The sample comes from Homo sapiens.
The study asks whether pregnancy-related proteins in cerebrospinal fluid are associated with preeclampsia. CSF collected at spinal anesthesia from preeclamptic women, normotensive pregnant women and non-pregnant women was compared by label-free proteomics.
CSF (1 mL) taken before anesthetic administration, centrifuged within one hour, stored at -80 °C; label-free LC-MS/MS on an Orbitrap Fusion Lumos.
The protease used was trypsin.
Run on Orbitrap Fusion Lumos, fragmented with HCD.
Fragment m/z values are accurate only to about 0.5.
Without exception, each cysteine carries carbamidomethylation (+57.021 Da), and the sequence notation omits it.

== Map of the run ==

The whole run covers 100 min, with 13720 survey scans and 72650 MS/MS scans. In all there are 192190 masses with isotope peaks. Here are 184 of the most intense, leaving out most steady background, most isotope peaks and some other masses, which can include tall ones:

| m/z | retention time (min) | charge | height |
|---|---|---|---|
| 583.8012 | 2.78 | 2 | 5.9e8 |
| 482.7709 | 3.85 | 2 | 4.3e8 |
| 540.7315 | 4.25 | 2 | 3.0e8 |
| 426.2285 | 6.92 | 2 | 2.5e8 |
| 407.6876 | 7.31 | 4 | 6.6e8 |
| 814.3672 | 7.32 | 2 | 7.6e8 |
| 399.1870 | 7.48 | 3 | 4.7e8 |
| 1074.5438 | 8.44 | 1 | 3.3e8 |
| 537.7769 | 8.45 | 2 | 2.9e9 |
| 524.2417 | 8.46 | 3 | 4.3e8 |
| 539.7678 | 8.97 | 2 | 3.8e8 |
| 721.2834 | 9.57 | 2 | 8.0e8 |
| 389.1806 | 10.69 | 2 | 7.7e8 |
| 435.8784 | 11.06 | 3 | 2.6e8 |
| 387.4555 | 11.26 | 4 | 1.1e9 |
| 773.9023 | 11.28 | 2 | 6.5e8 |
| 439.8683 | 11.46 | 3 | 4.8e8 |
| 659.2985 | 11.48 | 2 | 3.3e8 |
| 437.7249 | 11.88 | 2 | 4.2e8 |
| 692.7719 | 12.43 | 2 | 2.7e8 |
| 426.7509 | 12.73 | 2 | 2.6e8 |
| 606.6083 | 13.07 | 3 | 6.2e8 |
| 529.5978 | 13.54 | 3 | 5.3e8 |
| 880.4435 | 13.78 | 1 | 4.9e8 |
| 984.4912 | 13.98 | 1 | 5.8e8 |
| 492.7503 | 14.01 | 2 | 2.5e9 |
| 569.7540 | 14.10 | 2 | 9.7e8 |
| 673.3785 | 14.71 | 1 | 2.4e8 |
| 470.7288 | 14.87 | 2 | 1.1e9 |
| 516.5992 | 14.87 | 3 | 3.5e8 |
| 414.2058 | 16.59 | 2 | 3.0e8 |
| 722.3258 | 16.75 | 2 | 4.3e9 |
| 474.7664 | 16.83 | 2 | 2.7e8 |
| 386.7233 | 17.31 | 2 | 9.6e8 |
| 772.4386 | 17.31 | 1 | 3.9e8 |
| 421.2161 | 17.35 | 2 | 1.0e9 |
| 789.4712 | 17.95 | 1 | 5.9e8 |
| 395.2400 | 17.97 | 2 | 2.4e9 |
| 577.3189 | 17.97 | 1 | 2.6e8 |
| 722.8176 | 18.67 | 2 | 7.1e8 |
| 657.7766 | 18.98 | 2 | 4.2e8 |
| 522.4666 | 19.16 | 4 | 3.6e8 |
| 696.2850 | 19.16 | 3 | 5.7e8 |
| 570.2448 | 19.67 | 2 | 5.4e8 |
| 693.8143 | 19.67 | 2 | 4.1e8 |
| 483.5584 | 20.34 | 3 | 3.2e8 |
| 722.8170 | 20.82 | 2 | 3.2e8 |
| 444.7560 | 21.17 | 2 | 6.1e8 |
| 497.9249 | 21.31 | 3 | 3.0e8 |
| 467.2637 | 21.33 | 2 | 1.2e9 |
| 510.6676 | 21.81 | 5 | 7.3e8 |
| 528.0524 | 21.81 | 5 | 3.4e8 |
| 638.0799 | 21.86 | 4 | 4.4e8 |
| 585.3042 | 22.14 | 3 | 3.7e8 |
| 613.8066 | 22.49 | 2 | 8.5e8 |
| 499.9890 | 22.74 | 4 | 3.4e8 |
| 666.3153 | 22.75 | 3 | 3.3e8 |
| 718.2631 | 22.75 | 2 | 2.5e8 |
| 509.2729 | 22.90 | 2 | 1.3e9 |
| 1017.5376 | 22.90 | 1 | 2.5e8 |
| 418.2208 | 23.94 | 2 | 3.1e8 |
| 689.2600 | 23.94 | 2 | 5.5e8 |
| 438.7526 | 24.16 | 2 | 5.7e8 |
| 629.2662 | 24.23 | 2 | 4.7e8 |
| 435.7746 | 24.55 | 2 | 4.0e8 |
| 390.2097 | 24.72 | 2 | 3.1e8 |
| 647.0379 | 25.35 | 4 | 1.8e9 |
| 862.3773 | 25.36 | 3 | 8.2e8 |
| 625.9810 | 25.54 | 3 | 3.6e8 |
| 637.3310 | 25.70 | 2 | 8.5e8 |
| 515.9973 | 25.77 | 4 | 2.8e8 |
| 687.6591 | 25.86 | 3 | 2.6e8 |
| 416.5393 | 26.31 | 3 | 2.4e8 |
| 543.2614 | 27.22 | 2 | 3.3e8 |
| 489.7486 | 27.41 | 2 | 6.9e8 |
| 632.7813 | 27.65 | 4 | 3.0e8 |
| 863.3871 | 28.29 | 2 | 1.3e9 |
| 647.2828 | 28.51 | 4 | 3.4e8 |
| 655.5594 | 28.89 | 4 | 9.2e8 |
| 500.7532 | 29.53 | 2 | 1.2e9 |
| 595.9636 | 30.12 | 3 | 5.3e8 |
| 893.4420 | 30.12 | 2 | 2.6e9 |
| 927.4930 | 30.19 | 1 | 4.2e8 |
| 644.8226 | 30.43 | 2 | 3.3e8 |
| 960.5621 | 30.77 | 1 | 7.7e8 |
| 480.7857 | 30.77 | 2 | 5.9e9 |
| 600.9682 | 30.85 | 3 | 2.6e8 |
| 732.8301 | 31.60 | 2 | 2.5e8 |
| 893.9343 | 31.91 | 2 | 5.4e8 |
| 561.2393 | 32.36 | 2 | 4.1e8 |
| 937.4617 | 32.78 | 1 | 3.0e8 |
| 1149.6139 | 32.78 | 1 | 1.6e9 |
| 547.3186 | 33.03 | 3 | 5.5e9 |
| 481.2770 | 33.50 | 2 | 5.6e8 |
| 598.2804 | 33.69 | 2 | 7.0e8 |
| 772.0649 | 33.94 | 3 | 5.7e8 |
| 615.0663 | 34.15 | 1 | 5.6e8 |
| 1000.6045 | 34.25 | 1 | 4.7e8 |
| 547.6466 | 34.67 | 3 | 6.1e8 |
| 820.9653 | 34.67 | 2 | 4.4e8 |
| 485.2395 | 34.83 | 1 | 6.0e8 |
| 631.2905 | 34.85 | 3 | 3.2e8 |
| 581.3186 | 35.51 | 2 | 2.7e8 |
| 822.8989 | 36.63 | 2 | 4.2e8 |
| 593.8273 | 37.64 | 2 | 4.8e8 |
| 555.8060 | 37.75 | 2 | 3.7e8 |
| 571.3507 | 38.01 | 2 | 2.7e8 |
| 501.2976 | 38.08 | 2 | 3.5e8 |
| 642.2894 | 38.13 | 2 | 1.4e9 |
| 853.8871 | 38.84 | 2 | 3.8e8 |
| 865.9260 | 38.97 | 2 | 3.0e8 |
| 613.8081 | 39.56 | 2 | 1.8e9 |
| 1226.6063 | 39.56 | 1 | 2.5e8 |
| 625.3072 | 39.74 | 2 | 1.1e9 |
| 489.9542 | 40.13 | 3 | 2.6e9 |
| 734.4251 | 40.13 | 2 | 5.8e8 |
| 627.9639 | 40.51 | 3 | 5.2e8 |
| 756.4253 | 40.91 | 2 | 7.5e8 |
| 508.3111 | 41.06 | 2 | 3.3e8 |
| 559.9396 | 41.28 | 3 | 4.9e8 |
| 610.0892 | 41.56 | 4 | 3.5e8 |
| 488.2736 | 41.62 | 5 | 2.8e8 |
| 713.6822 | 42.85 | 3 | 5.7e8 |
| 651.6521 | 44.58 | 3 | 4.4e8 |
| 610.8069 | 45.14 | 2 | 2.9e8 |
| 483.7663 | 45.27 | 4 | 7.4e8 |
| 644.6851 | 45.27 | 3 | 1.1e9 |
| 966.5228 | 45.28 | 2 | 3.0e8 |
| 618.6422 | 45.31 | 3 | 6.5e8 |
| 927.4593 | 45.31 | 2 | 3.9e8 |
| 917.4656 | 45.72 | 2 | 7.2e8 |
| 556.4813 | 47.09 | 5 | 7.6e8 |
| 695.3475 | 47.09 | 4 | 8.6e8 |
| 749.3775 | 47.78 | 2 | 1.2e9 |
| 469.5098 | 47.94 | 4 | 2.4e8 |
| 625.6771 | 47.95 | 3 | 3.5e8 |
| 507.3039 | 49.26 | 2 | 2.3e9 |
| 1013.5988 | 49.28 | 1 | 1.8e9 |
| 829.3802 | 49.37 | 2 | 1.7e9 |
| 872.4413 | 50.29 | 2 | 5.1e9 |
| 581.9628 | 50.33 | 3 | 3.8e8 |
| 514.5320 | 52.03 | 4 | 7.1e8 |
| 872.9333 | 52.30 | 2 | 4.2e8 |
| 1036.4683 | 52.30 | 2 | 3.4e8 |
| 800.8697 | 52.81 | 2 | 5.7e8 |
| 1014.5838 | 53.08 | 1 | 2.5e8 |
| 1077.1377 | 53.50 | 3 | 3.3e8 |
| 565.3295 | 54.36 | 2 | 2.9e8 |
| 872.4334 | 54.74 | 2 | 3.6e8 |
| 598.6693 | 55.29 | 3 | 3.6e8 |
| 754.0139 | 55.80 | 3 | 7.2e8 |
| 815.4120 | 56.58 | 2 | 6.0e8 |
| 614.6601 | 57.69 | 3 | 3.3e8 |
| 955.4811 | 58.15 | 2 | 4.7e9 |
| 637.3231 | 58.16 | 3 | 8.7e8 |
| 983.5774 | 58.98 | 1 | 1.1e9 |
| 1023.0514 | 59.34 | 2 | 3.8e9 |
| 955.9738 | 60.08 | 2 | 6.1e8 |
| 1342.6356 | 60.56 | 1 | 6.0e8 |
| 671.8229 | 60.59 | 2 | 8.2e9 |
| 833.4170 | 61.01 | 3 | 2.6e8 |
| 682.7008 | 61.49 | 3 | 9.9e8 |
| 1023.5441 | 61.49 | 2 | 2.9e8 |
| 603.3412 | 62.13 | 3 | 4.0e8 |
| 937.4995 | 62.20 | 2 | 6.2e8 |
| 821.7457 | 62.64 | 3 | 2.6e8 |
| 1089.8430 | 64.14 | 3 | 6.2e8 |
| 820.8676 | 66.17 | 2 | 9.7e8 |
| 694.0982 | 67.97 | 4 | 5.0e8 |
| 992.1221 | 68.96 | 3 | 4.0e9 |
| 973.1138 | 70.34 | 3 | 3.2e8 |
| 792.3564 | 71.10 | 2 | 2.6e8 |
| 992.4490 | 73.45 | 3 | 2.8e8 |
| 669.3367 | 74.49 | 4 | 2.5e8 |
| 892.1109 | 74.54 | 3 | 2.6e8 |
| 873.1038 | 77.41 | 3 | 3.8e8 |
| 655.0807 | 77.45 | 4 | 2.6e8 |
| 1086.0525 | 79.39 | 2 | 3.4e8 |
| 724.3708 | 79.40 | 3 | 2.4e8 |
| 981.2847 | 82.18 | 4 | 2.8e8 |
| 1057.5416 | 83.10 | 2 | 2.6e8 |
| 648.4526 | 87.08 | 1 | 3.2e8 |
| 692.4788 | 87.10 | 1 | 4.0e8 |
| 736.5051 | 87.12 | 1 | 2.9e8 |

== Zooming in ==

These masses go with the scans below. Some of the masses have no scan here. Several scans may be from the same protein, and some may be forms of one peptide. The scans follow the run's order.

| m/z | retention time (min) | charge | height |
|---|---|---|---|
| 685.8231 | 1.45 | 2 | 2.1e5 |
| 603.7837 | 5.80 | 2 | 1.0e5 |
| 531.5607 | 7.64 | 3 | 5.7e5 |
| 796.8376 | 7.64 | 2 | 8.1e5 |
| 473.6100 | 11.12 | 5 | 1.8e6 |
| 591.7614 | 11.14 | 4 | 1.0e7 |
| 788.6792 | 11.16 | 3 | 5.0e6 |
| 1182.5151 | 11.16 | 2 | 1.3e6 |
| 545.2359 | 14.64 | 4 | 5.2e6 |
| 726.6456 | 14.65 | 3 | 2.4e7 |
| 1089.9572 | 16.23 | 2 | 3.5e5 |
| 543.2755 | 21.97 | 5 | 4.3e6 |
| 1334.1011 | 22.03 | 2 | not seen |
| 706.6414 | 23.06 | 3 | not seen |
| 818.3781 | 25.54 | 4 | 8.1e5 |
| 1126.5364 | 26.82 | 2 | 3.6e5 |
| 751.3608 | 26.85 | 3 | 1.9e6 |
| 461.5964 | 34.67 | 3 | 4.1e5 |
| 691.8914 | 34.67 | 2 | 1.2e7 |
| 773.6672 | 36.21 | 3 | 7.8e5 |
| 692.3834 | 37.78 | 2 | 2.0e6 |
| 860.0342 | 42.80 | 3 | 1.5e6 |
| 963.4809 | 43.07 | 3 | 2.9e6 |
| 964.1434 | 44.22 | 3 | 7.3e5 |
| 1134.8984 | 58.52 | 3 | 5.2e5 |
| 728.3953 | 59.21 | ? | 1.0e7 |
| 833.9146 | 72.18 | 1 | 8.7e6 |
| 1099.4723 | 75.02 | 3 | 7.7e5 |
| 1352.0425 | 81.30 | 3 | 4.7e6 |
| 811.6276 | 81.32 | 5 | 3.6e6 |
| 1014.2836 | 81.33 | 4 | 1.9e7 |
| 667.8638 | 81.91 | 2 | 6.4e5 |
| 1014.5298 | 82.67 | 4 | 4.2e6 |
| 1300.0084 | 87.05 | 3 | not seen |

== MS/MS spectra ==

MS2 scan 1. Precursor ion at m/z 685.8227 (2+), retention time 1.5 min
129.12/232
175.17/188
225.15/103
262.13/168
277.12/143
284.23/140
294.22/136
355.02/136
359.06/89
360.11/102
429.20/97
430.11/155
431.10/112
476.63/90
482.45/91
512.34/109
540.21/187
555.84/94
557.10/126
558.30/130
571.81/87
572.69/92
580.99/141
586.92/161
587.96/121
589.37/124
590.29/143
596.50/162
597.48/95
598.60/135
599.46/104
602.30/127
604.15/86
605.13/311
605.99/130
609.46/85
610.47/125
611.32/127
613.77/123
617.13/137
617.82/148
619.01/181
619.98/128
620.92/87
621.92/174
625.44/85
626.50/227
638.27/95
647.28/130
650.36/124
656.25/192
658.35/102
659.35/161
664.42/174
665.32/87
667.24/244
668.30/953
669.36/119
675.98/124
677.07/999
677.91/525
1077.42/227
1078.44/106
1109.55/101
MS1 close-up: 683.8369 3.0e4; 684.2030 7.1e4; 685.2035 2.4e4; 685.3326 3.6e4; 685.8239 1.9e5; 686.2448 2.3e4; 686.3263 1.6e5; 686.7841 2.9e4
Peptide matches: {"HRAETQ[Deamidated]EQQSR": "60%", "HRAETQEQQ[Deamidated]SR": "20%", "HRAETQEQ[Deamidated]QSR": "10%"}
Same sequence; the site is what is uncertain.
From: G-protein coupled receptor 37-like 1 (GPR37L1, O60883)
Labelled peaks (first sequence):
ion	m/z
y1+	175.17
y2+	262.13
y5+	647.28
y9+	1077.42
b2+	294.22
b9+	1109.55
b2-NH3+	277.12
parent-H2O++	677.07
y9+ M+1	1078.44

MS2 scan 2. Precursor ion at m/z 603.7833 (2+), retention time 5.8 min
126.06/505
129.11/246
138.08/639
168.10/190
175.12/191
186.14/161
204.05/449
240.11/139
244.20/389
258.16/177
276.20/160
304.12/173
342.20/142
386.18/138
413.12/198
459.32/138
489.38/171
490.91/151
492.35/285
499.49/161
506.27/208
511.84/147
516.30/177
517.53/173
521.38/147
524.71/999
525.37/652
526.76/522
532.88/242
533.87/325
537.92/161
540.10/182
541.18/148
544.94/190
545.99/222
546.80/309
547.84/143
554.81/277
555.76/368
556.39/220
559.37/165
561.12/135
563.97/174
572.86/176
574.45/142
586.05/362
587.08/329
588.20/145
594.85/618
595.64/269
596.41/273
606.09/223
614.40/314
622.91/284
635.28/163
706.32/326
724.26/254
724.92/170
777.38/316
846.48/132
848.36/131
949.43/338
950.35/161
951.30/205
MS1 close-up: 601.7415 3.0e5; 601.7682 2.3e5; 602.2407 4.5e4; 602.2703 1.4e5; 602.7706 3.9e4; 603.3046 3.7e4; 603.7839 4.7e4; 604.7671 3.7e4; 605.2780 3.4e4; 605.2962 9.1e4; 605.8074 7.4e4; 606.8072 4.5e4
Peptide matches: {"QETAAAETETR": "99%"}
From: Neurosecretory protein VGF (VGF, O15240)
Labelled peaks:
ion	m/z
y1+	175.12
y2+	276.20
y4+	506.27
y5+	635.28
y6+	706.32
y7+	777.38
y8+	848.36
y9+	949.43
b2+	258.16
b2-H2O+	240.11
b3-NH3+	342.20
b4-NH3+	413.12
parent-H2O++	594.85
y9+ M+1	950.35

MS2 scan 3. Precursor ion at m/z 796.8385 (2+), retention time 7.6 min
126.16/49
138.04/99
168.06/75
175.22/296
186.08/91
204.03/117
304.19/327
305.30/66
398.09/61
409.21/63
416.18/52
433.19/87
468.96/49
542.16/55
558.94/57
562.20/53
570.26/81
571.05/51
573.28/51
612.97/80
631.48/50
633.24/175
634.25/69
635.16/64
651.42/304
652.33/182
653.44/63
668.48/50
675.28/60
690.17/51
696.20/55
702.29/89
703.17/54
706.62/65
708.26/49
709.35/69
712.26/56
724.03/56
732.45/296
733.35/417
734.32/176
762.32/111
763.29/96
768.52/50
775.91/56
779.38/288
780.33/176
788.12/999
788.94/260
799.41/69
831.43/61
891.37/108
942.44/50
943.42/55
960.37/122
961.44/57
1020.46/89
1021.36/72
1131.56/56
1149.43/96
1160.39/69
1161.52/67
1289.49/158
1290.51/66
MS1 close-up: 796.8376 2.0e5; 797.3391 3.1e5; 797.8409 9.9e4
Peptide matches: {"ESAREEEEAEQ[Deamidated]ER": "99%"}
From: Neurosecretory protein VGF (VGF, O15240)
Labelled peaks:
ion	m/z
y1+	175.22
y2+	304.19
y3+	433.19
y4+	562.20
y5+	633.24
y6+	762.32
y7+	891.37
y8+	1020.46
y9+	1149.43
y12++	732.45
b5+	573.28
b6+	702.29
b7+	831.43
b8+	960.37
b10+	1160.39
b11+	1289.49
y9-H2O+	1131.56
b8-H2O+	942.44
b8-NH3+	943.42
parent-H2O++	788.12
y5+ M+1	634.25
b8+ M+1	961.44
y8+ M+1	1021.36
b11+ M+1	1290.51

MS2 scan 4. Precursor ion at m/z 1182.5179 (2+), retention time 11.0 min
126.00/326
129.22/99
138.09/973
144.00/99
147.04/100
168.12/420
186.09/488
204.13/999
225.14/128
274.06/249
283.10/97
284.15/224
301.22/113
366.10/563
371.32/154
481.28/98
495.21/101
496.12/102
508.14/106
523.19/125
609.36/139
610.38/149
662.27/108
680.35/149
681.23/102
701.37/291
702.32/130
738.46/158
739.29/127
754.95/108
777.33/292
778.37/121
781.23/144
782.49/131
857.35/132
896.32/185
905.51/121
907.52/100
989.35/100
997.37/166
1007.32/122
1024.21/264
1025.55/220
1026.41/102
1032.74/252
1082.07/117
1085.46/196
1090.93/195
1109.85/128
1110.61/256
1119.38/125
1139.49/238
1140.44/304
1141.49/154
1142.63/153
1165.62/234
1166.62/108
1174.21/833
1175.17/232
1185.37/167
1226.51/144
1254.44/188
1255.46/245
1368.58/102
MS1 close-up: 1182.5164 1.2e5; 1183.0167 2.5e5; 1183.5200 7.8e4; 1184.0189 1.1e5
Peptide matches: {"GKDSYETSQ[Deamidated]LDDQSAETHSHK": "50%", "GKDSYETSQLDDQ[Deamidated]SAETHSHK": "45%"}
Same sequence; the site is what is uncertain.
From: Osteopontin (SPP1, P10451)
Labelled peaks (first sequence):
ion	m/z
y1+	147.04
y3+	371.32
y4+	508.14
y5+	609.36
y6+	738.46
y8+	896.32
y10+	1139.49
y11+	1254.44
y16++	907.52
b2+	186.09
b3+	301.22
b6+	680.35
b7+	781.23
b9+	997.37
b10+	1110.61
y1-H2O+	129.22
b2-H2O+	168.12
b3-H2O+	283.10
b6-H2O+	662.27
a5+	523.19
y2+ or b3-NH3+	284.15

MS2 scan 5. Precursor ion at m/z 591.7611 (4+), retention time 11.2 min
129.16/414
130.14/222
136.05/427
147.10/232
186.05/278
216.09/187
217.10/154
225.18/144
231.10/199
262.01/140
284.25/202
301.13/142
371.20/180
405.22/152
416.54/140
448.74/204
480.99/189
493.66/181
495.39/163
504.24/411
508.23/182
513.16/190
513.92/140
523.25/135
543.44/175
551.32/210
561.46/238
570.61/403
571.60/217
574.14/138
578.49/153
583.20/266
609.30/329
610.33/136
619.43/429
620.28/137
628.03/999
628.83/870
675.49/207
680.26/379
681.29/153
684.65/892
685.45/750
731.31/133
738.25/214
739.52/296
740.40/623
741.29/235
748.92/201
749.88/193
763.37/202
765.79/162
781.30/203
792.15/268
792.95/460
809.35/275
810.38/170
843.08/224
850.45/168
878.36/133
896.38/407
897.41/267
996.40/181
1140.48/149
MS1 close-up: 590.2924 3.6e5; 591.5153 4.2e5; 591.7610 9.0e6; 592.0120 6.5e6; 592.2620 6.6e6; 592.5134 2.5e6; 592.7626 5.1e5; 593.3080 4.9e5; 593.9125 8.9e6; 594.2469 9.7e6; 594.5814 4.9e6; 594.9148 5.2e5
Peptide matches: {"GKDSYETSQLDDQ[Deamidated]SAETHSHK": "95%"}
From: Osteopontin (SPP1, P10451)
Labelled peaks:
ion	m/z
y1+	147.10
y2+	284.25
y3+	371.20
y4+	508.23
y5+	609.30
y6+	738.25
y7+	809.35
y7++	405.22
y8+	896.38
y8++	448.74
y9++	513.16
y10+	1140.48
y10++	570.61
y11++	628.03
y12++	684.65
y13++	748.92
y15++	843.08
b2+	186.05
b3+	301.13
b5+	551.32
b6+	680.26
b7+	781.30
b9+	996.40
y1-H2O+	129.16
a5+	523.25
b16++ or y8-H2O+	878.36
Imm-Y	136.05
y5+ M+1	610.33
b6+ M+1	681.29
y7+ M+1	810.38
y8+ M+1	897.41

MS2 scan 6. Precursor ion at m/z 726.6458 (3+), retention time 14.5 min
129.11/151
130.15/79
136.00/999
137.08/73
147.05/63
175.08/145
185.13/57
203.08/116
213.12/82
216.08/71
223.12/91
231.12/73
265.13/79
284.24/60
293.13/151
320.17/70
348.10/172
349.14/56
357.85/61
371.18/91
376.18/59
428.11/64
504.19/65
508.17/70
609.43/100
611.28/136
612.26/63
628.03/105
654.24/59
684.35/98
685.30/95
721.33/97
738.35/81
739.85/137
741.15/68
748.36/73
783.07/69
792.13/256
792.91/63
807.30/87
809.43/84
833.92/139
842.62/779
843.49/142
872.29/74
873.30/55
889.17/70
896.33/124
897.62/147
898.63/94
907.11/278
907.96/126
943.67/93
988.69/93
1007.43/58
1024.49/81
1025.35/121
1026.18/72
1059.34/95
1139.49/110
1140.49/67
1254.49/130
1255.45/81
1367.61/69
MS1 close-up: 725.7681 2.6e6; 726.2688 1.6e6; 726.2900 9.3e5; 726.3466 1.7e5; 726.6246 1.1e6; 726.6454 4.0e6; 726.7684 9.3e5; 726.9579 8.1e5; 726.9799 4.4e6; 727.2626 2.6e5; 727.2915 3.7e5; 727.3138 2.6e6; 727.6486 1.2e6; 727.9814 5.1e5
Against scan 5, this peptide measures about 186.10 Da lighter. Shared peaks include scan 5's y4+, y5+, y6+, y7+, y8+, y11++, y12++ and y15++.
Peptide matches: {"DSYETSQLDDQSAETHSHK": "99%"}
From: Osteopontin (SPP1, P10451)
Labelled peaks:
ion	m/z
y1+	147.05
y2+	284.24
y3+	371.18
y4+	508.17
y5+	609.43
y6+	738.35
y7+	809.43
y8+	896.33
y9+	1024.49
y10+	1139.49
y11+	1254.49
y11++	628.03
y12+	1367.61
y12++	684.35
y13++	748.36
y14++	792.13
y15++	842.62
y16++	907.11
y17++	988.69
b2+	203.08
y1-H2O+	129.11
b2-H2O+	185.13
b3-H2O+	348.10
a2+	175.08
Imm-Y	136.00
y10+ M+1	1140.49
y11+ M+1	1255.45

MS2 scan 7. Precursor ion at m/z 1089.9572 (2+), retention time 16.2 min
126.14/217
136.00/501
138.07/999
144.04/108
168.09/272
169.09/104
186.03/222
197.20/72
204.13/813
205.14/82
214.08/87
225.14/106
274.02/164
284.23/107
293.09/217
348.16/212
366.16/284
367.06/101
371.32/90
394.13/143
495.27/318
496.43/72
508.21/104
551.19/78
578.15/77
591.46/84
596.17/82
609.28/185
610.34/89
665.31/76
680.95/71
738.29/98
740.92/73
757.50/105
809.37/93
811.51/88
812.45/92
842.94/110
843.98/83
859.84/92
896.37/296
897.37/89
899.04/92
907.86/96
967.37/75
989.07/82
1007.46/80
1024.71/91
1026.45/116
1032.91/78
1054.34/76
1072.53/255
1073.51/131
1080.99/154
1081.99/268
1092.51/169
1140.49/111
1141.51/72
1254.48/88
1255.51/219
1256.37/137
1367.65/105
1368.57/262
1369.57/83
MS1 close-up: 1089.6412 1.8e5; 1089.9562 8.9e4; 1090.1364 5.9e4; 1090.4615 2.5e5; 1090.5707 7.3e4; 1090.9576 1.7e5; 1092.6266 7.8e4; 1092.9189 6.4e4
Compared with scan 6, the neutral mass is about 0.98 Da heavier. Recurring here: that scan's y2+, y3+, y4+, y5+, y6+, y7+, y15++ and y17++.
Peptide matches: {"DSYETSQLDDQ[Deamidated]SAETHSHK": "65%", "DSYETSQ[Deamidated]LDDQSAETHSHK": "20%"}
Same sequence; the site is what is uncertain.
From: Osteopontin (SPP1, P10451)
Labelled peaks (first sequence):
ion	m/z
y2+	284.23
y3+	371.32
y4+	508.21
y5+	609.28
y6+	738.29
y7+	809.37
y10+	1140.49
y11+	1255.51
y12+	1368.57
y15++	842.94
y17++	989.07
y18++	1032.91
b3+	366.16
b4+	495.27
b5+	596.17
y9-H2O+	1007.46
b3-H2O+	348.16
b5-H2O+	578.15
b6-H2O+	665.31
y8+ or a8+	896.37
parent-H2O++	1080.99
Imm-Y	136.00
b3+ M+1	367.06
b4+ M+1	496.43
y5+ M+1	610.34
y10+ M+1	1141.51
y11+ M+1	1256.37
y12+ M+1	1369.57

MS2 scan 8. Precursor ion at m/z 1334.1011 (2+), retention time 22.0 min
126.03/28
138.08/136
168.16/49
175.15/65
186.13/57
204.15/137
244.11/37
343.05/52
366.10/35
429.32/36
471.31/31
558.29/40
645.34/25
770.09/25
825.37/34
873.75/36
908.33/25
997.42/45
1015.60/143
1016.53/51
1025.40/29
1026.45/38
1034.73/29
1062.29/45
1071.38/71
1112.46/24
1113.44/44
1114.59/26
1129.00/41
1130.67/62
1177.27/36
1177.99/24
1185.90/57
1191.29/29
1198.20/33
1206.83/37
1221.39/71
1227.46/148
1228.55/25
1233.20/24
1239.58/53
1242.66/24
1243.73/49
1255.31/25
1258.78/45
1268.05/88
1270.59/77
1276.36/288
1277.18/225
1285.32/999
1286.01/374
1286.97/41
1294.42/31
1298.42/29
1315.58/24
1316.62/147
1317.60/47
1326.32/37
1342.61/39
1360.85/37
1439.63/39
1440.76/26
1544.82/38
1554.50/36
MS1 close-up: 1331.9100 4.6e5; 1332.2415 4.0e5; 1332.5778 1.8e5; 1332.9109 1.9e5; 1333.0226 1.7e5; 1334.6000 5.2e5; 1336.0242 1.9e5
Peptide matches: {"KANDESNEHSDVIDSQELSKVS[Phospho]R": "90%"}
From: Osteopontin (SPP1, P10451)
Labelled peaks:
ion	m/z
y1+	175.15
y8+	1026.45
y9+	1113.44
b4+	429.32
b6+	645.34
b9+	1025.40
b10+	1112.46
b11+	1227.46
b13+	1439.63
b14+	1554.50
y2-H3PO4+	244.11
y3-H3PO4+	343.05
y4-H3PO4+	471.31
y9-H3PO4+	1015.60
y10-H3PO4+	1130.67
y11-H3PO4+	1243.73
y12-H3PO4+	1342.61
y14-H3PO4+	1544.82
b22-H3PO4++	1198.20
a9+	997.42
parent-H3PO4++	1285.32
y9-H3PO4+ M+1	1016.53
y9+ M+1	1114.59

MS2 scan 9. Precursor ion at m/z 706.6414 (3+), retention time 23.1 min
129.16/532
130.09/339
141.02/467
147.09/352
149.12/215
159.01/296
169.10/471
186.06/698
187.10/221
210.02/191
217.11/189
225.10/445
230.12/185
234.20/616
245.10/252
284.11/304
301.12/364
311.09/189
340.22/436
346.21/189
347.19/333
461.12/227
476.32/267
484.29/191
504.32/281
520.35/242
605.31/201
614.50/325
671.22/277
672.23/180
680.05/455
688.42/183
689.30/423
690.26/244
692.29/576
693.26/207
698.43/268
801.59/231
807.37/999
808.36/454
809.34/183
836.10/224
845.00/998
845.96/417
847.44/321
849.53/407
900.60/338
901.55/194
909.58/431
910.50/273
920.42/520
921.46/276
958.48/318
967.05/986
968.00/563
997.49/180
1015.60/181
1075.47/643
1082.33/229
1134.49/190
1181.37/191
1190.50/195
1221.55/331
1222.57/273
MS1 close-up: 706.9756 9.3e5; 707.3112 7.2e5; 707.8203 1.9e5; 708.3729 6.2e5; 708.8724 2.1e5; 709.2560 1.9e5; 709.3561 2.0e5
Peptide matches: {"ANDESNEHSDVIDSQ[Deamidated]ELSK": "98%"}
From: Osteopontin (SPP1, P10451)
Labelled peaks:
ion	m/z
y1+	147.09
y2+	234.20
y3+	347.19
y4+	476.32
y5+	605.31
y6+	692.29
y7+	807.37
y8+	920.42
y10+	1134.49
y11+	1221.55
y12++	680.05
y14++	801.59
y15++	845.00
y16++	909.58
y17++	967.05
b2+	186.06
b3+	301.12
y1-H2O+	129.16
y2-NH3+	217.11
y15-H2O++	836.10
b3-NH3+	284.11
b10-NH3+	1082.33
b11-NH3+	1181.37
y6+ M+1	693.26
y7+ M+1	808.36
y8+ M+1	921.46
y11+ M+1	1222.57

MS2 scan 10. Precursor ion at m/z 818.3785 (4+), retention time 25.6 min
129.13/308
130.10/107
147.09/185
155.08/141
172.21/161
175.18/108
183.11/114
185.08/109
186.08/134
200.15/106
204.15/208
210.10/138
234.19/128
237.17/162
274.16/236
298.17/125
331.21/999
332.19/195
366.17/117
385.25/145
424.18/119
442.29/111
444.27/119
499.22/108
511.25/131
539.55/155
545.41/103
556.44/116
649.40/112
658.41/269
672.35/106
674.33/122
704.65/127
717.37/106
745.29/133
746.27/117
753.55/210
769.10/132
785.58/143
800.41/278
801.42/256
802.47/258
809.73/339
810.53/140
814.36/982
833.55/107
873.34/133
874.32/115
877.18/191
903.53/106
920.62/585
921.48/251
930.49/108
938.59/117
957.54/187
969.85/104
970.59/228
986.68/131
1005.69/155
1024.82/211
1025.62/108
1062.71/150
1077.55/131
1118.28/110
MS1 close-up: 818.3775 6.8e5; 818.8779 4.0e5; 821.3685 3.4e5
Peptide matches: {"QADSGSSEEKQNAVSSEETNDFKQETLPSK": "99%"}
From: a variant or close relative of Osteopontin (SPP1, P10451)
Labelled peaks:
ion	m/z
y1+	147.09
y2+	234.19
y3+	331.21
y4+	444.27
y5+	545.41
y6+	674.33
y7+	802.47
y8+	930.49
y9+	1077.55
y9++	539.55
y13++	769.10
y14++	833.55
y15++	877.18
y16++	920.62
y17++	969.85
y18++	1005.69
y19++	1062.71
b2+	200.15
y1-H2O+	129.13
b2-NH3+	183.11
b3-NH3+	298.17
b8-NH3+	745.29
b9-H2O+	873.34
a2+	172.21

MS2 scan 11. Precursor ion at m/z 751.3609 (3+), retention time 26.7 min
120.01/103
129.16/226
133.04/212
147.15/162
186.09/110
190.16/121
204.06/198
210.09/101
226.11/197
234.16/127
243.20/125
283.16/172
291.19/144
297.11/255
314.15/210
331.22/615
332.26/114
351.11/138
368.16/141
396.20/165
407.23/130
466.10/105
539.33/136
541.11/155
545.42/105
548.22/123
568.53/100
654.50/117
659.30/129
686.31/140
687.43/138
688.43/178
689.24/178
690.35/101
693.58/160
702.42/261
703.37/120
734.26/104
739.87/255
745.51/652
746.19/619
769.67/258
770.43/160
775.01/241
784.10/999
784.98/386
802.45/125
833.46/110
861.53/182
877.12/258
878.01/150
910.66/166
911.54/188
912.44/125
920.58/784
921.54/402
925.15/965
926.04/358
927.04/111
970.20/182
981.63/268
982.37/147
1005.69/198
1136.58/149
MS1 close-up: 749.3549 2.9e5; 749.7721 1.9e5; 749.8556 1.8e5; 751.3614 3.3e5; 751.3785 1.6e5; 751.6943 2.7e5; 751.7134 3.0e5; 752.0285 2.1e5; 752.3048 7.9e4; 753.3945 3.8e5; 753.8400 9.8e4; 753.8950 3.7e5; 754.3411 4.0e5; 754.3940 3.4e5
Relative to scan 10, this peptide measures about 1018.42 Da lighter. The peaks in common include scan 10's y5+, y7+, y9++, y14++, y15++, y16++, y17++ and y18++.
Peptide matches: {"QNAVSSEETNDFKQETLPSK": "99%"}
From: Osteopontin (SPP1, P10451)
Labelled peaks:
ion	m/z
y1+	147.15
y2+	234.16
y3+	331.22
y5+	545.42
y7+	802.45
y9++	539.33
y14++	833.46
y15++	877.12
y16++	920.58
y17++	970.20
y18++	1005.69
b2+	243.20
b3+	314.15
y1-H2O+	129.16
b2-NH3+	226.11
b3-NH3+	297.11
b4-NH3+	396.20
parent-H2O+++	745.51
Imm-F	120.01

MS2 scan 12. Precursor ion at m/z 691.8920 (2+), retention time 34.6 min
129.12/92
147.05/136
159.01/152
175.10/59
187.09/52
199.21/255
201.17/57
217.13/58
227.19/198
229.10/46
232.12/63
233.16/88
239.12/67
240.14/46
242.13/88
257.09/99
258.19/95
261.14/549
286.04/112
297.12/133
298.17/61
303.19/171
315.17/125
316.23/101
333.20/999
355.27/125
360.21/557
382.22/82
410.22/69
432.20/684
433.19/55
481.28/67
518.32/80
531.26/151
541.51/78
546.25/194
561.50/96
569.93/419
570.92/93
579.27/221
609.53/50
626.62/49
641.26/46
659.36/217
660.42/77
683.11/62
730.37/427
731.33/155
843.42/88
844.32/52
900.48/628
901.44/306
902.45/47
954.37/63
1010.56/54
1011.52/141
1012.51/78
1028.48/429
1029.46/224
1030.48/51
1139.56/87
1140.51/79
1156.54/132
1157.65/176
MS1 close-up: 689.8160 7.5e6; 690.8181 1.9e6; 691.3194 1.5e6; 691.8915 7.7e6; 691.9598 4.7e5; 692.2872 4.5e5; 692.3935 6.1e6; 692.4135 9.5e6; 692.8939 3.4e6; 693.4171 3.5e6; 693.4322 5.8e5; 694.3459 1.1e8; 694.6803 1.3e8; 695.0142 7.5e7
Peptide matches: {"LLQQGLAQVEAGR": "99%"}
From: Neurosecretory protein VGF (VGF, O15240)
Labelled peaks:
ion	m/z
y1+	175.10
y2+	232.12
y3+	303.19
y4+	432.20
y5+	531.26
y6+	659.36
y7+	730.37
y8+	843.42
y9+	900.48
y10+	1028.48
y11+	1156.54
y11++	579.27
b2+	227.19
b3+	355.27
y3-NH3+	286.04
y6-H2O+	641.26
y10-H2O+	1010.56
y10-NH3+	1011.52
y11-NH3+	1139.56
y11-H2O++	569.93
a2+	199.21
parent-H2O++	683.11
y4+ M+1	433.19
y6+ M+1	660.42
y7+ M+1	731.33
y8+ M+1	844.32
y9+ M+1	901.44
y10-NH3+ M+1	1012.51
y10+ M+1	1029.46
y11-NH3+ M+1	1140.51

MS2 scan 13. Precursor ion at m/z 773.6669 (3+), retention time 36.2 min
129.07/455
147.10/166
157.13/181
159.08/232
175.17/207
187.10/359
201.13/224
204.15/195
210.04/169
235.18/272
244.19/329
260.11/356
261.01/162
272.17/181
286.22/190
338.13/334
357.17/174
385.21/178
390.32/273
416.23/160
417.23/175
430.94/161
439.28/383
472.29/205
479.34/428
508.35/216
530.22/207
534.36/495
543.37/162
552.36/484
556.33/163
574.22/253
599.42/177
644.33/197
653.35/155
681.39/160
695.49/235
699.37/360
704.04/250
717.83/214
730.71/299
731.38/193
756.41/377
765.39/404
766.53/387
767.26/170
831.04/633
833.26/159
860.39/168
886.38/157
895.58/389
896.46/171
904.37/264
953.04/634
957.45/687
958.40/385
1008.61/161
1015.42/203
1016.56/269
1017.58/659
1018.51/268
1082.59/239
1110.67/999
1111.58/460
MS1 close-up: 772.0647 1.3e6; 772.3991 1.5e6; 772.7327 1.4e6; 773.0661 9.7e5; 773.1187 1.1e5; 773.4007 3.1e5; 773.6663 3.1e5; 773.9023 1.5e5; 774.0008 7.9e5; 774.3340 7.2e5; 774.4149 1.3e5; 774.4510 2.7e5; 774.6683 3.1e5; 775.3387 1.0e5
Peptide matches: unidentified

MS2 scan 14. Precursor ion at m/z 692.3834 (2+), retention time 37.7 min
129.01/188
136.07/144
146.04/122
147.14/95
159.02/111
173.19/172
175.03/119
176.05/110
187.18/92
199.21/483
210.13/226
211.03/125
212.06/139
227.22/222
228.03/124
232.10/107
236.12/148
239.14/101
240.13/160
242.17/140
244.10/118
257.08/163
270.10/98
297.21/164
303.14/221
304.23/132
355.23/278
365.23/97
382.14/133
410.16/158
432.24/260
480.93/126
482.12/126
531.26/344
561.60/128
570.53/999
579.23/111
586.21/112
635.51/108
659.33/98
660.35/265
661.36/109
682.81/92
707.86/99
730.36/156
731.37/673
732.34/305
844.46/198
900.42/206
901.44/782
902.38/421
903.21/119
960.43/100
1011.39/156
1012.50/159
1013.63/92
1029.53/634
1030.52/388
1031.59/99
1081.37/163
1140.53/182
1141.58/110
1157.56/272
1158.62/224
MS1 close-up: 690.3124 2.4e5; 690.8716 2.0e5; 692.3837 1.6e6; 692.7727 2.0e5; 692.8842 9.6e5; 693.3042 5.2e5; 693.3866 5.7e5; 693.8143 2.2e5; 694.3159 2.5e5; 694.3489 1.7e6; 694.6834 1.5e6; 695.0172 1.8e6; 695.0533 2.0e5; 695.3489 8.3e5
Compared with scan 12, this peptide measures about 0.98 Da heavier. Recurring here: that scan's b2+, b3+, y1+, y2+, y3+, y4+ and y5+.
Peptide matches: {"LLQQGLAQ[Deamidated]VEAGR": "98%"}
From: Neurosecretory protein VGF (VGF, O15240)
Labelled peaks:
ion	m/z
y1+	175.03
y2+	232.10
y3+	303.14
y4+	432.24
y5+	531.26
y6+	660.35
y7+	731.37
y8+	844.46
y9+	901.44
y10+	1029.53
y11+	1157.56
b2+	227.22
b3+	355.23
y10-NH3+	1012.50
y11-NH3+	1140.53
y11-H2O++	570.53
a2+	199.21
y6+ M+1	661.36
y7+ M+1	732.34
y9+ M+1	902.38
y10-NH3+ M+1	1013.63
y10+ M+1	1030.52
y11-NH3+ M+1	1141.58
y11+ M+1	1158.62

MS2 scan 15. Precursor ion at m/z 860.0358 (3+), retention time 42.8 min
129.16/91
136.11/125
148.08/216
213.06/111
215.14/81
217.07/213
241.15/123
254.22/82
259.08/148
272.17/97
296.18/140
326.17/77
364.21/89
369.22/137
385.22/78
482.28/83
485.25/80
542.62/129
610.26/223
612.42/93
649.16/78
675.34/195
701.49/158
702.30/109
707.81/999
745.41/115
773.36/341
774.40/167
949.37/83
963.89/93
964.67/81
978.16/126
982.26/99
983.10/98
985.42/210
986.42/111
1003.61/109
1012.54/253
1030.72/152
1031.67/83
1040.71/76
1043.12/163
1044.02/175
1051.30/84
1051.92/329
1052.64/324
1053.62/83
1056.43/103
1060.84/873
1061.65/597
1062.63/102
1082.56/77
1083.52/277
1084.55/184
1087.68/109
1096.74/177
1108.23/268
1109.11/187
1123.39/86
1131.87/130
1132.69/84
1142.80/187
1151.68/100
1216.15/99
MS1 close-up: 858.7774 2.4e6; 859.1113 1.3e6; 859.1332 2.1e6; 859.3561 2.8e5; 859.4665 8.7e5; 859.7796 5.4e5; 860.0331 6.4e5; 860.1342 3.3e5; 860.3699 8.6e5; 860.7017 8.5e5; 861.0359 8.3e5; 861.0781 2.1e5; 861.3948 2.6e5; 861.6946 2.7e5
Peptide matches: {"RPDIQYPDATDEDITSHMESEE": "99%"}
From: Osteopontin (SPP1, P10451)
Labelled peaks:
ion	m/z
y1+	148.08
y3+	364.21
y8+	949.37
b2+	254.22
b3+	369.22
b4+	482.28
b5+	610.26
b6+	773.36
b8+	985.42
b9+	1056.43
b12++	701.49
b17++	978.16
b19++	1108.23
b20++	1151.68
b21++	1216.15
y2-H2O+	259.08
y18-NH3++	1040.71
a1+	129.16
a6+	745.41
Imm-Y	136.11
b6+ M+1	774.40
b8+ M+1	986.42

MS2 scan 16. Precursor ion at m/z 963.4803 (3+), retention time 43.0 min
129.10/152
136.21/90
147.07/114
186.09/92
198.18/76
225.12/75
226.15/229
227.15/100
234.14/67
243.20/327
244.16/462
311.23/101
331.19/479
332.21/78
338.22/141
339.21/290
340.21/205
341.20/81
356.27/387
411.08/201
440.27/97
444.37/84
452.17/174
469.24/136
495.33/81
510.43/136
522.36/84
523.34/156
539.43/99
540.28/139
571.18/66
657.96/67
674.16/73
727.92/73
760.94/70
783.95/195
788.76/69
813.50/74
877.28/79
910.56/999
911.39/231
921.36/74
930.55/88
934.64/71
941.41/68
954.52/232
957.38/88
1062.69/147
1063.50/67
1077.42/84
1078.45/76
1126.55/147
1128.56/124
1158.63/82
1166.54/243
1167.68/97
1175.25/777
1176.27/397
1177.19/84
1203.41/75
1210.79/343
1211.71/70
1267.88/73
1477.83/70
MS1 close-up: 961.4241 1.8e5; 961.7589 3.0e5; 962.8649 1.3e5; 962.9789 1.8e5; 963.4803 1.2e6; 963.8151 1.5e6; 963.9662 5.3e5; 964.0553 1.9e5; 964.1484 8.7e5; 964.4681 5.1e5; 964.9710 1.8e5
Compared with scan 11, the neutral mass is about 636.36 Da heavier. Recurring here: that scan's b2+, y1+, y2+, y3+ and y9++.
Peptide matches: {"QNLLAPQNAVSSEETNDFKQETLPSK": "99%"}
From: Osteopontin (SPP1, P10451)
Labelled peaks:
ion	m/z
y1+	147.07
y2+	234.14
y3+	331.19
y4+	444.37
y8+	930.55
y9++	539.43
y19++	1062.69
y20++	1126.55
y21++	1175.25
y21+++	783.95
y22++	1210.79
b2+	243.20
b3+	356.27
b4+	469.24
b5+	540.28
b8++	440.27
y1-H2O+	129.10
b2-H2O+	225.12
b3-H2O+	338.22
b3-NH3+	339.21
b4-NH3+	452.17
b5-H2O+	522.36
b5-NH3+	523.34
y21-NH3++ or y21-H2O++	1166.54

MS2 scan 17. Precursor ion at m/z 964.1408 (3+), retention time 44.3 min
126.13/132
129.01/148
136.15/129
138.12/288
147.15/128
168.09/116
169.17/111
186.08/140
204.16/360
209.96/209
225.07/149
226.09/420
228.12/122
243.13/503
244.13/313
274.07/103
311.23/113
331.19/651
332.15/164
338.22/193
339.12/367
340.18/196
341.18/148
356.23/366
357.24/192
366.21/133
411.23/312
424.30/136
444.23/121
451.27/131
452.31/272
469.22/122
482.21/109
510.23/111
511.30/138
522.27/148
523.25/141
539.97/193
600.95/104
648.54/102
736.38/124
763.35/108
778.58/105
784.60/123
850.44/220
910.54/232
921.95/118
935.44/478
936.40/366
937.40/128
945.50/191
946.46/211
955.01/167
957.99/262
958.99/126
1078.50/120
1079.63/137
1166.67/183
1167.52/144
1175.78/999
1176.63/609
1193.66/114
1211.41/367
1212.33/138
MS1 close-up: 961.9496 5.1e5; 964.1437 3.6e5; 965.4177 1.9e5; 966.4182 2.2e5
Peptide matches: {"QNLLAPQNAVSSEETNDFKQ[Deamidated]ETLPSK picked at isotope +1": "45%", "QNLLAPQN[Deamidated]AVSSEETNDFKQETLPSK picked at isotope +1": "15%", "QNLLAPQN[Deamidated]AVSSEETNDFKQ[Deamidated]ETLPSK": "10%", "QNLLAPQ[Deamidated]NAVSSEETNDFKQ[Deamidated]ETLPSK": "10%"}
From: Osteopontin (SPP1, P10451), if the peptide is right
Labelled peaks (first sequence):
ion	m/z
y1+	147.15
y3+	331.19
y4+	444.23
y9+	1078.50
y9++	539.97
y10+	1193.66
y21++	1175.78
y22++	1211.41
b2+	243.13
b3+	356.23
b4+	469.22
y1-H2O+	129.01
b2-H2O+	225.07
b2-NH3+	226.09
b3-NH3+	339.12
b4-H2O+	451.27
b4-NH3+	452.31
b5-H2O+	522.27
parent-H2O+++	957.99

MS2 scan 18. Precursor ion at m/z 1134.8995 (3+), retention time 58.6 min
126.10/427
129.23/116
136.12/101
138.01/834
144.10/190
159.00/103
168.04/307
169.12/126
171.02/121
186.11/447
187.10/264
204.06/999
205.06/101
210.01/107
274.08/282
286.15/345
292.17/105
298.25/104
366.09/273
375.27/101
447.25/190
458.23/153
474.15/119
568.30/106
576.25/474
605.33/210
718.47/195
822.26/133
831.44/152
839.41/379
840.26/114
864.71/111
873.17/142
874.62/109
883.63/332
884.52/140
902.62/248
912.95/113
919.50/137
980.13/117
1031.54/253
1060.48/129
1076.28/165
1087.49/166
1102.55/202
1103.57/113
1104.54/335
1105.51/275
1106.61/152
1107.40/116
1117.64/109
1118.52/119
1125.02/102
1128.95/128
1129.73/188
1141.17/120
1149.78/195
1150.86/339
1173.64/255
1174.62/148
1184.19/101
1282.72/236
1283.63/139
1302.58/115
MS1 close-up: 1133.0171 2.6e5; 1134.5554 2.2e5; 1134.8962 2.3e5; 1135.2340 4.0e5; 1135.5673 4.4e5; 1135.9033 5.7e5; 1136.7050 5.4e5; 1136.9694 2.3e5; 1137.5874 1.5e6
Peptide matches: {"QALDRPASPPAPSGSQQGPEEEAAEALLTETVR": "90%"}
From: Neurosecretory protein VGF (VGF, O15240)
Labelled peaks:
ion	m/z
y2+	274.08
y3+	375.27
y5+	605.33
y6+	718.47
y7+	831.44
y8+	902.62
y9+	1031.54
y10+	1102.55
y11+	1173.64
y12+	1302.58
y25++	1282.72
b8+	839.41
b11+	1104.54
b23++	1150.86
y22-H2O++	1141.17
b11-NH3+	1087.49
b19-H2O++ or y17-H2O++	912.95
parent-H2O+++	1128.95
b8+ M+1	840.26
y10+ M+1	1103.57
b11+ M+1	1105.51
y11+ M+1	1174.62

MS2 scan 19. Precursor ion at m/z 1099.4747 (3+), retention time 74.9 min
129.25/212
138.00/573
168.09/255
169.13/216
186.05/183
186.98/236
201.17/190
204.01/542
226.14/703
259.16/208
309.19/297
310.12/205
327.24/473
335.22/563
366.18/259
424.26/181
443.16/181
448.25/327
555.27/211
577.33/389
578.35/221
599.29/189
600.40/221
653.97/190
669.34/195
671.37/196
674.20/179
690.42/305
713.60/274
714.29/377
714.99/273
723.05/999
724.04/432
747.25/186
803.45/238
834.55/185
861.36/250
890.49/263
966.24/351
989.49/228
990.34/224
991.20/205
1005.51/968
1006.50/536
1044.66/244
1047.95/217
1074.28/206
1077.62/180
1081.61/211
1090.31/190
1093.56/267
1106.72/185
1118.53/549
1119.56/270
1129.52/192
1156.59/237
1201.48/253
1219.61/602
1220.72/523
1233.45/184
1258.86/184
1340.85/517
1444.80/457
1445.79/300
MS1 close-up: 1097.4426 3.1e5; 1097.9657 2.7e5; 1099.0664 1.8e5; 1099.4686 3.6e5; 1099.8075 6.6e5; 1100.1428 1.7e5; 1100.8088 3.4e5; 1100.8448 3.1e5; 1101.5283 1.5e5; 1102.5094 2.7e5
Peptide matches: {"AEGTEEGGEEEDDEEMDPQTIDSLIELSTK": "99%"}
From: Neurosecretory protein VGF (VGF, O15240)
Labelled peaks:
ion	m/z
y3+	335.22
y3++	168.09
y4+	448.25
y5+	577.33
y6+	690.42
y7+	803.45
y8+	890.49
y9+	1005.51
y11+	1219.61
y13+	1444.80
y13++	723.05
y24++	1340.85
b2+	201.17
b6++	309.19
b7+	674.20
b8++	366.18
b10+	989.49
b12+	1233.45
b6-H2O+	599.29
y19++ or b20++	1090.31
y10+ or b11+	1118.53
parent-H2O+++	1093.56
y9+ M+1	1006.50
y11+ M+1	1220.72
y13+ M+1	1445.79

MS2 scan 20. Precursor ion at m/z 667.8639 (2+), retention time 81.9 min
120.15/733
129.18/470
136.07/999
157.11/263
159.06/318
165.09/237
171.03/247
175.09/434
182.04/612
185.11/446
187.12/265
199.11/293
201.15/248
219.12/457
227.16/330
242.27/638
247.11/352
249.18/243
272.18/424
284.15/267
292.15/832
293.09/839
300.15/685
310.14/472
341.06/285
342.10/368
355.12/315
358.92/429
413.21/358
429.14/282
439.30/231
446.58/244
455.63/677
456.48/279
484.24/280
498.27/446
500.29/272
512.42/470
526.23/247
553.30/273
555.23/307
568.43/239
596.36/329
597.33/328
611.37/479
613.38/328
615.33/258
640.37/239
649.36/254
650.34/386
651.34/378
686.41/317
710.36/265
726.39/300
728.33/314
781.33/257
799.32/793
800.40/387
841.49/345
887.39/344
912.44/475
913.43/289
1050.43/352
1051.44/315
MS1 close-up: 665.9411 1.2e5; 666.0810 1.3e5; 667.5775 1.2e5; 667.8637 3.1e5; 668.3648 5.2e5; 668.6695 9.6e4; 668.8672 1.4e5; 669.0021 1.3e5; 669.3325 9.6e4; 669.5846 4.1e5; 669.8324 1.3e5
Peptide matches: {"LADLASDLLLQY": "99%"}
From: Neurosecretory protein VGF (VGF, O15240)
Labelled peaks:
ion	m/z
y1+	182.04
y2+	310.14
y5+	649.36
b2+	185.11
b3+	300.15
b4+	413.21
b5+	484.24
b7+	686.41
b8+	799.32
b9+	912.44
y2-H2O+	292.15
b6-H2O+	553.30
b8-H2O+	781.33
a2+	157.11
a3+	272.18
Imm-Y	136.07
b8+ M+1	800.40
b9+ M+1	913.43

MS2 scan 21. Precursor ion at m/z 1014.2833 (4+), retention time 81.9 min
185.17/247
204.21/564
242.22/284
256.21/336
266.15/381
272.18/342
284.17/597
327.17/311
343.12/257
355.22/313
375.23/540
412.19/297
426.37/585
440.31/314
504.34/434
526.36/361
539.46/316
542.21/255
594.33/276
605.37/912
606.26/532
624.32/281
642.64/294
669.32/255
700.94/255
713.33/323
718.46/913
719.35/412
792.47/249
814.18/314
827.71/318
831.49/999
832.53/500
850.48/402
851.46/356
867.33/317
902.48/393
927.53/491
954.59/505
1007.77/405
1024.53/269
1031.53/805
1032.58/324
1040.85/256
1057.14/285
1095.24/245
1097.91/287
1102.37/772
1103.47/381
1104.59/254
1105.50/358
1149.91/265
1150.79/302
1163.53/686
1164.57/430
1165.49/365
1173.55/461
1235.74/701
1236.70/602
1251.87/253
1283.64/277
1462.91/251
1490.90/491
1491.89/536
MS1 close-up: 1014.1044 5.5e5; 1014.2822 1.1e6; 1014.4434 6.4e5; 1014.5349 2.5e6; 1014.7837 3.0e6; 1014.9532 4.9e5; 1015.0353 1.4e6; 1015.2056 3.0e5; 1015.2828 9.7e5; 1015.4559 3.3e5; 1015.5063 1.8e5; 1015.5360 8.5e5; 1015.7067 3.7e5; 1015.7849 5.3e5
Against scan 18, the neutral mass is about 651.43 Da heavier. The peaks in common include scan 18's y3+, y5+, y6+, y7+, y8+, y9+ and y11+. Shifted by that mass: that scan's b8+ to 1490.90 (b15+ here).
Peptide matches: {"ALAAVLLQALDRPASPPAPSGSQQGPEEEAAEALLTETVR": "90%"}
From: Neurosecretory protein VGF (VGF, O15240)
Labelled peaks:
ion	m/z
y3+	375.23
y4+	504.34
y5+	605.37
y6+	718.46
y7+	831.49
y8+	902.48
y9+	1031.53
y11+	1173.55
y22++	1149.91
b2+	185.17
b4+	327.17
b5+	426.37
b6+	539.46
b12+	1235.74
b15+	1490.90
a15+	1462.91
b3+ or y2-H2O+	256.21
b23-H2O++ or b23-NH3++	1097.91
y6+ M+1	719.35
y7+ M+1	832.53
y9+ M+1	1032.58
b12+ M+1	1236.70
b15+ M+1	1491.89

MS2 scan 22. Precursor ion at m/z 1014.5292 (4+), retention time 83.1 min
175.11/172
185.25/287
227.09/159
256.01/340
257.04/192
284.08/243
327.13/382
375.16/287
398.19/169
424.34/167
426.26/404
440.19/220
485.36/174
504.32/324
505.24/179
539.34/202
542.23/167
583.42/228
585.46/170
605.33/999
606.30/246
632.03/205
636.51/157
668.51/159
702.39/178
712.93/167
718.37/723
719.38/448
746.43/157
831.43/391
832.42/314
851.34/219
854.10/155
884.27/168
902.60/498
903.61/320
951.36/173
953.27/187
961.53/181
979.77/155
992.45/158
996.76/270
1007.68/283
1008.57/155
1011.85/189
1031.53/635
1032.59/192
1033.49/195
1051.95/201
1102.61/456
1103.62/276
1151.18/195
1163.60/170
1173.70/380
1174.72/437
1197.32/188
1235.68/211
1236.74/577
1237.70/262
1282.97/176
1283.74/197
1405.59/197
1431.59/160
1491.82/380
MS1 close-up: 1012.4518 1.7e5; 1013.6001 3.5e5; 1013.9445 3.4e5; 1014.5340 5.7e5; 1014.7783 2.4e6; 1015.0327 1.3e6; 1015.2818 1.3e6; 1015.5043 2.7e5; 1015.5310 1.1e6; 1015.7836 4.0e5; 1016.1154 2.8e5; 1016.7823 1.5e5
Peptide matches: {"ALAAVLLQ[Deamidated]ALDRPASPPAPSGSQQGPEEEAAEALLTETVR": "30%", "ALAAVLLQALDR[Deamidated]PASPPAPSGSQQGPEEEAAEALLTETVR": "25%", "ALAAVLLQALDRPASPPAPSGSQQ[Deamidated]GPEEEAAEALLTETVR": "15%", "ALAAVLLQALDRPASPPAPSGSQ[Deamidated]QGPEEEAAEALLTETVR": "15%"}
Same sequence; the site is what is uncertain.
From: Neurosecretory protein VGF (VGF, O15240)
Labelled peaks (first sequence):
ion	m/z
y1+	175.11
y3+	375.16
y4+	504.32
y5+	605.33
y6+	718.37
y7+	831.43
y8+	902.60
y9+	1031.53
y10+	1102.61
y11+	1173.70
y13+	1431.59
y25++	1282.97
b2+	185.25
b4+	327.13
b5+	426.26
b6+	539.34
b12+	1236.74
b15+	1491.82
b15++	746.43
y5+ M+1	606.30
y8+ M+1	903.61
y9+ M+1	1032.59
y10+ M+1	1103.62
b12+ M+1	1237.70

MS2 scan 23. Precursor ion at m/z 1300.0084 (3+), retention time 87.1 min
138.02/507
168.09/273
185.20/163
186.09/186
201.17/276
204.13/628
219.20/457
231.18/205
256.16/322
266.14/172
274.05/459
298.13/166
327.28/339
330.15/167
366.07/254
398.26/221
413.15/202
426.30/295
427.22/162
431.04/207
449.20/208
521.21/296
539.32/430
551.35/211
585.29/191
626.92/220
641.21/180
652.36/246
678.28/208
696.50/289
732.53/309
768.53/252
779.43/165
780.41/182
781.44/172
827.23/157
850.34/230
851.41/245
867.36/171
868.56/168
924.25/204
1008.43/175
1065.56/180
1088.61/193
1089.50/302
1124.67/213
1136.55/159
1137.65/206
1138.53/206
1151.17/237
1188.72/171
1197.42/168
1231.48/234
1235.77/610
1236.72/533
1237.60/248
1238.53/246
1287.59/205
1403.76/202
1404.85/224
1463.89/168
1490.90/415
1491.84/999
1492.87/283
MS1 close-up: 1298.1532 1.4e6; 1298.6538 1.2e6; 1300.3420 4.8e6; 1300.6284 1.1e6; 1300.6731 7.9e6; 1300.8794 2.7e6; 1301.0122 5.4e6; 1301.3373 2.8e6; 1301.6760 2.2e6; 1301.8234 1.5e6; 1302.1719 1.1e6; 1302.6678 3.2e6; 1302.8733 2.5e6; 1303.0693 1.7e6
Relative to scan 21, this peptide measures about 156.10 Da lighter. The peaks in common include scan 21's b2+, b4+, b5+, b6+, b12+ and b15+. Moved by the same mass: that scan's y3+ to 219.20 (y2+ here), y5+ to 449.20 (y4+ here).
Peptide matches: {"ALAAVLLQALDRPASPPAPSGSQQGPEEEAAEALLTETV": "90%"}
From: Neurosecretory protein VGF (VGF, O15240)
Labelled peaks:
ion	m/z
y2+	219.20
y4+	449.20
b2+	185.20
b3+	256.16
b4+	327.28
b5+	426.30
b6+	539.32
b7+	652.36
b8+	780.41
b9+	851.41
b12+	1235.77
b14+	1403.76
b15+	1490.90
y2-H2O+	201.17
y3-H2O+	330.15
a5+	398.26
b12+ M+1	1236.72

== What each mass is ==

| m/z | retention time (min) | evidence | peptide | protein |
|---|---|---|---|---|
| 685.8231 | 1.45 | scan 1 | HRAETQ[Deamidated]EQQSR (site uncertain) | GPR37L1 |
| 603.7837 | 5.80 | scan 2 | QETAAAETETR | VGF |
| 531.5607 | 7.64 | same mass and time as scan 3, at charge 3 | ESAREEEEAEQ[Deamidated]ER | VGF |
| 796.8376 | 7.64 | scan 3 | ESAREEEEAEQ[Deamidated]ER | VGF |
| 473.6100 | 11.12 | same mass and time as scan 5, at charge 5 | GKDSYETSQLDDQ[Deamidated]SAETHSHK | SPP1 |
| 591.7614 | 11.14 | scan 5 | GKDSYETSQLDDQ[Deamidated]SAETHSHK | SPP1 |
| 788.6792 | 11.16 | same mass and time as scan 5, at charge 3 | GKDSYETSQLDDQ[Deamidated]SAETHSHK | SPP1 |
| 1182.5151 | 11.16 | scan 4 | GKDSYETSQ[Deamidated]LDDQSAETHSHK (site uncertain) | SPP1 |
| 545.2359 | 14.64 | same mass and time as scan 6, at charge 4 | DSYETSQLDDQSAETHSHK | SPP1 |
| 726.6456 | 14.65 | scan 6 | DSYETSQLDDQSAETHSHK | SPP1 |
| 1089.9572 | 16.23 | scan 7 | DSYETSQLDDQ[Deamidated]SAETHSHK (site uncertain) | SPP1 |
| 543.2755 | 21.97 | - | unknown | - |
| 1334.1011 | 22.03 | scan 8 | KANDESNEHSDVIDSQELSKVS[Phospho]R | SPP1 |
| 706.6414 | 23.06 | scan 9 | ANDESNEHSDVIDSQ[Deamidated]ELSK | SPP1 |
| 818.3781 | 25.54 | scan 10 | QADSGSSEEKQNAVSSEETNDFKQETLPSK | a variant or close relative of SPP1 |
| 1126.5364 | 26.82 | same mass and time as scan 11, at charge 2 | QNAVSSEETNDFKQETLPSK | SPP1 |
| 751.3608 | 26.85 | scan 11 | QNAVSSEETNDFKQETLPSK | SPP1 |
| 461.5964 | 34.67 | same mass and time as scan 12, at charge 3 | LLQQGLAQVEAGR | VGF |
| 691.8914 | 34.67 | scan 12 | LLQQGLAQVEAGR | VGF |
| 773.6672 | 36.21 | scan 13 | unknown | - |
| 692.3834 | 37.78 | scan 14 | LLQQGLAQ[Deamidated]VEAGR | VGF |
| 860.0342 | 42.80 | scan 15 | RPDIQYPDATDEDITSHMESEE | SPP1 |
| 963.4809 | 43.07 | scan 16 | QNLLAPQNAVSSEETNDFKQETLPSK | SPP1 |
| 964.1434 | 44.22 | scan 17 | QNLLAPQNAVSSEETNDFKQ[Deamidated]ETLPSK picked at isotope +1 (only a guess) | SPP1, if the peptide is right |
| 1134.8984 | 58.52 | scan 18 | QALDRPASPPAPSGSQQGPEEEAAEALLTETVR | VGF |
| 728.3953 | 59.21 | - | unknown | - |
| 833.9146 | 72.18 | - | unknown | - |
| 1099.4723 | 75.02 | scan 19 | AEGTEEGGEEEDDEEMDPQTIDSLIELSTK | VGF |
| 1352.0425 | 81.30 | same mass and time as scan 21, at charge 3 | ALAAVLLQALDRPASPPAPSGSQQGPEEEAAEALLTETVR | VGF |
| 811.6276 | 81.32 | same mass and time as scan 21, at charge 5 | ALAAVLLQALDRPASPPAPSGSQQGPEEEAAEALLTETVR | VGF |
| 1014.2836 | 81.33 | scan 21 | ALAAVLLQALDRPASPPAPSGSQQGPEEEAAEALLTETVR | VGF |
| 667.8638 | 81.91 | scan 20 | LADLASDLLLQY | VGF |
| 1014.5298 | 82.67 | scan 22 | ALAAVLLQ[Deamidated]ALDRPASPPAPSGSQQGPEEEAAEALLTETVR (site uncertain) | VGF |
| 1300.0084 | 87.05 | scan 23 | ALAAVLLQALDRPASPPAPSGSQQGPEEEAAEALLTETV | VGF |

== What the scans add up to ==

- Scans 2, 3, 12, 14, 18, 19, 20, 21, 22 and 23: 8 peptides of Neurosecretory protein VGF (VGF, O15240). These scans cover residues 81-120, 178-188, 296-308, 324-335, 359-371 and 432-461 of its 615 residues.
- Scans 4, 5, 6, 7, 8, 9, 10, 11, 15 and 16: 8 peptides of Osteopontin (SPP1, P10451) or of its close relatives. Scan 17 may belong here too.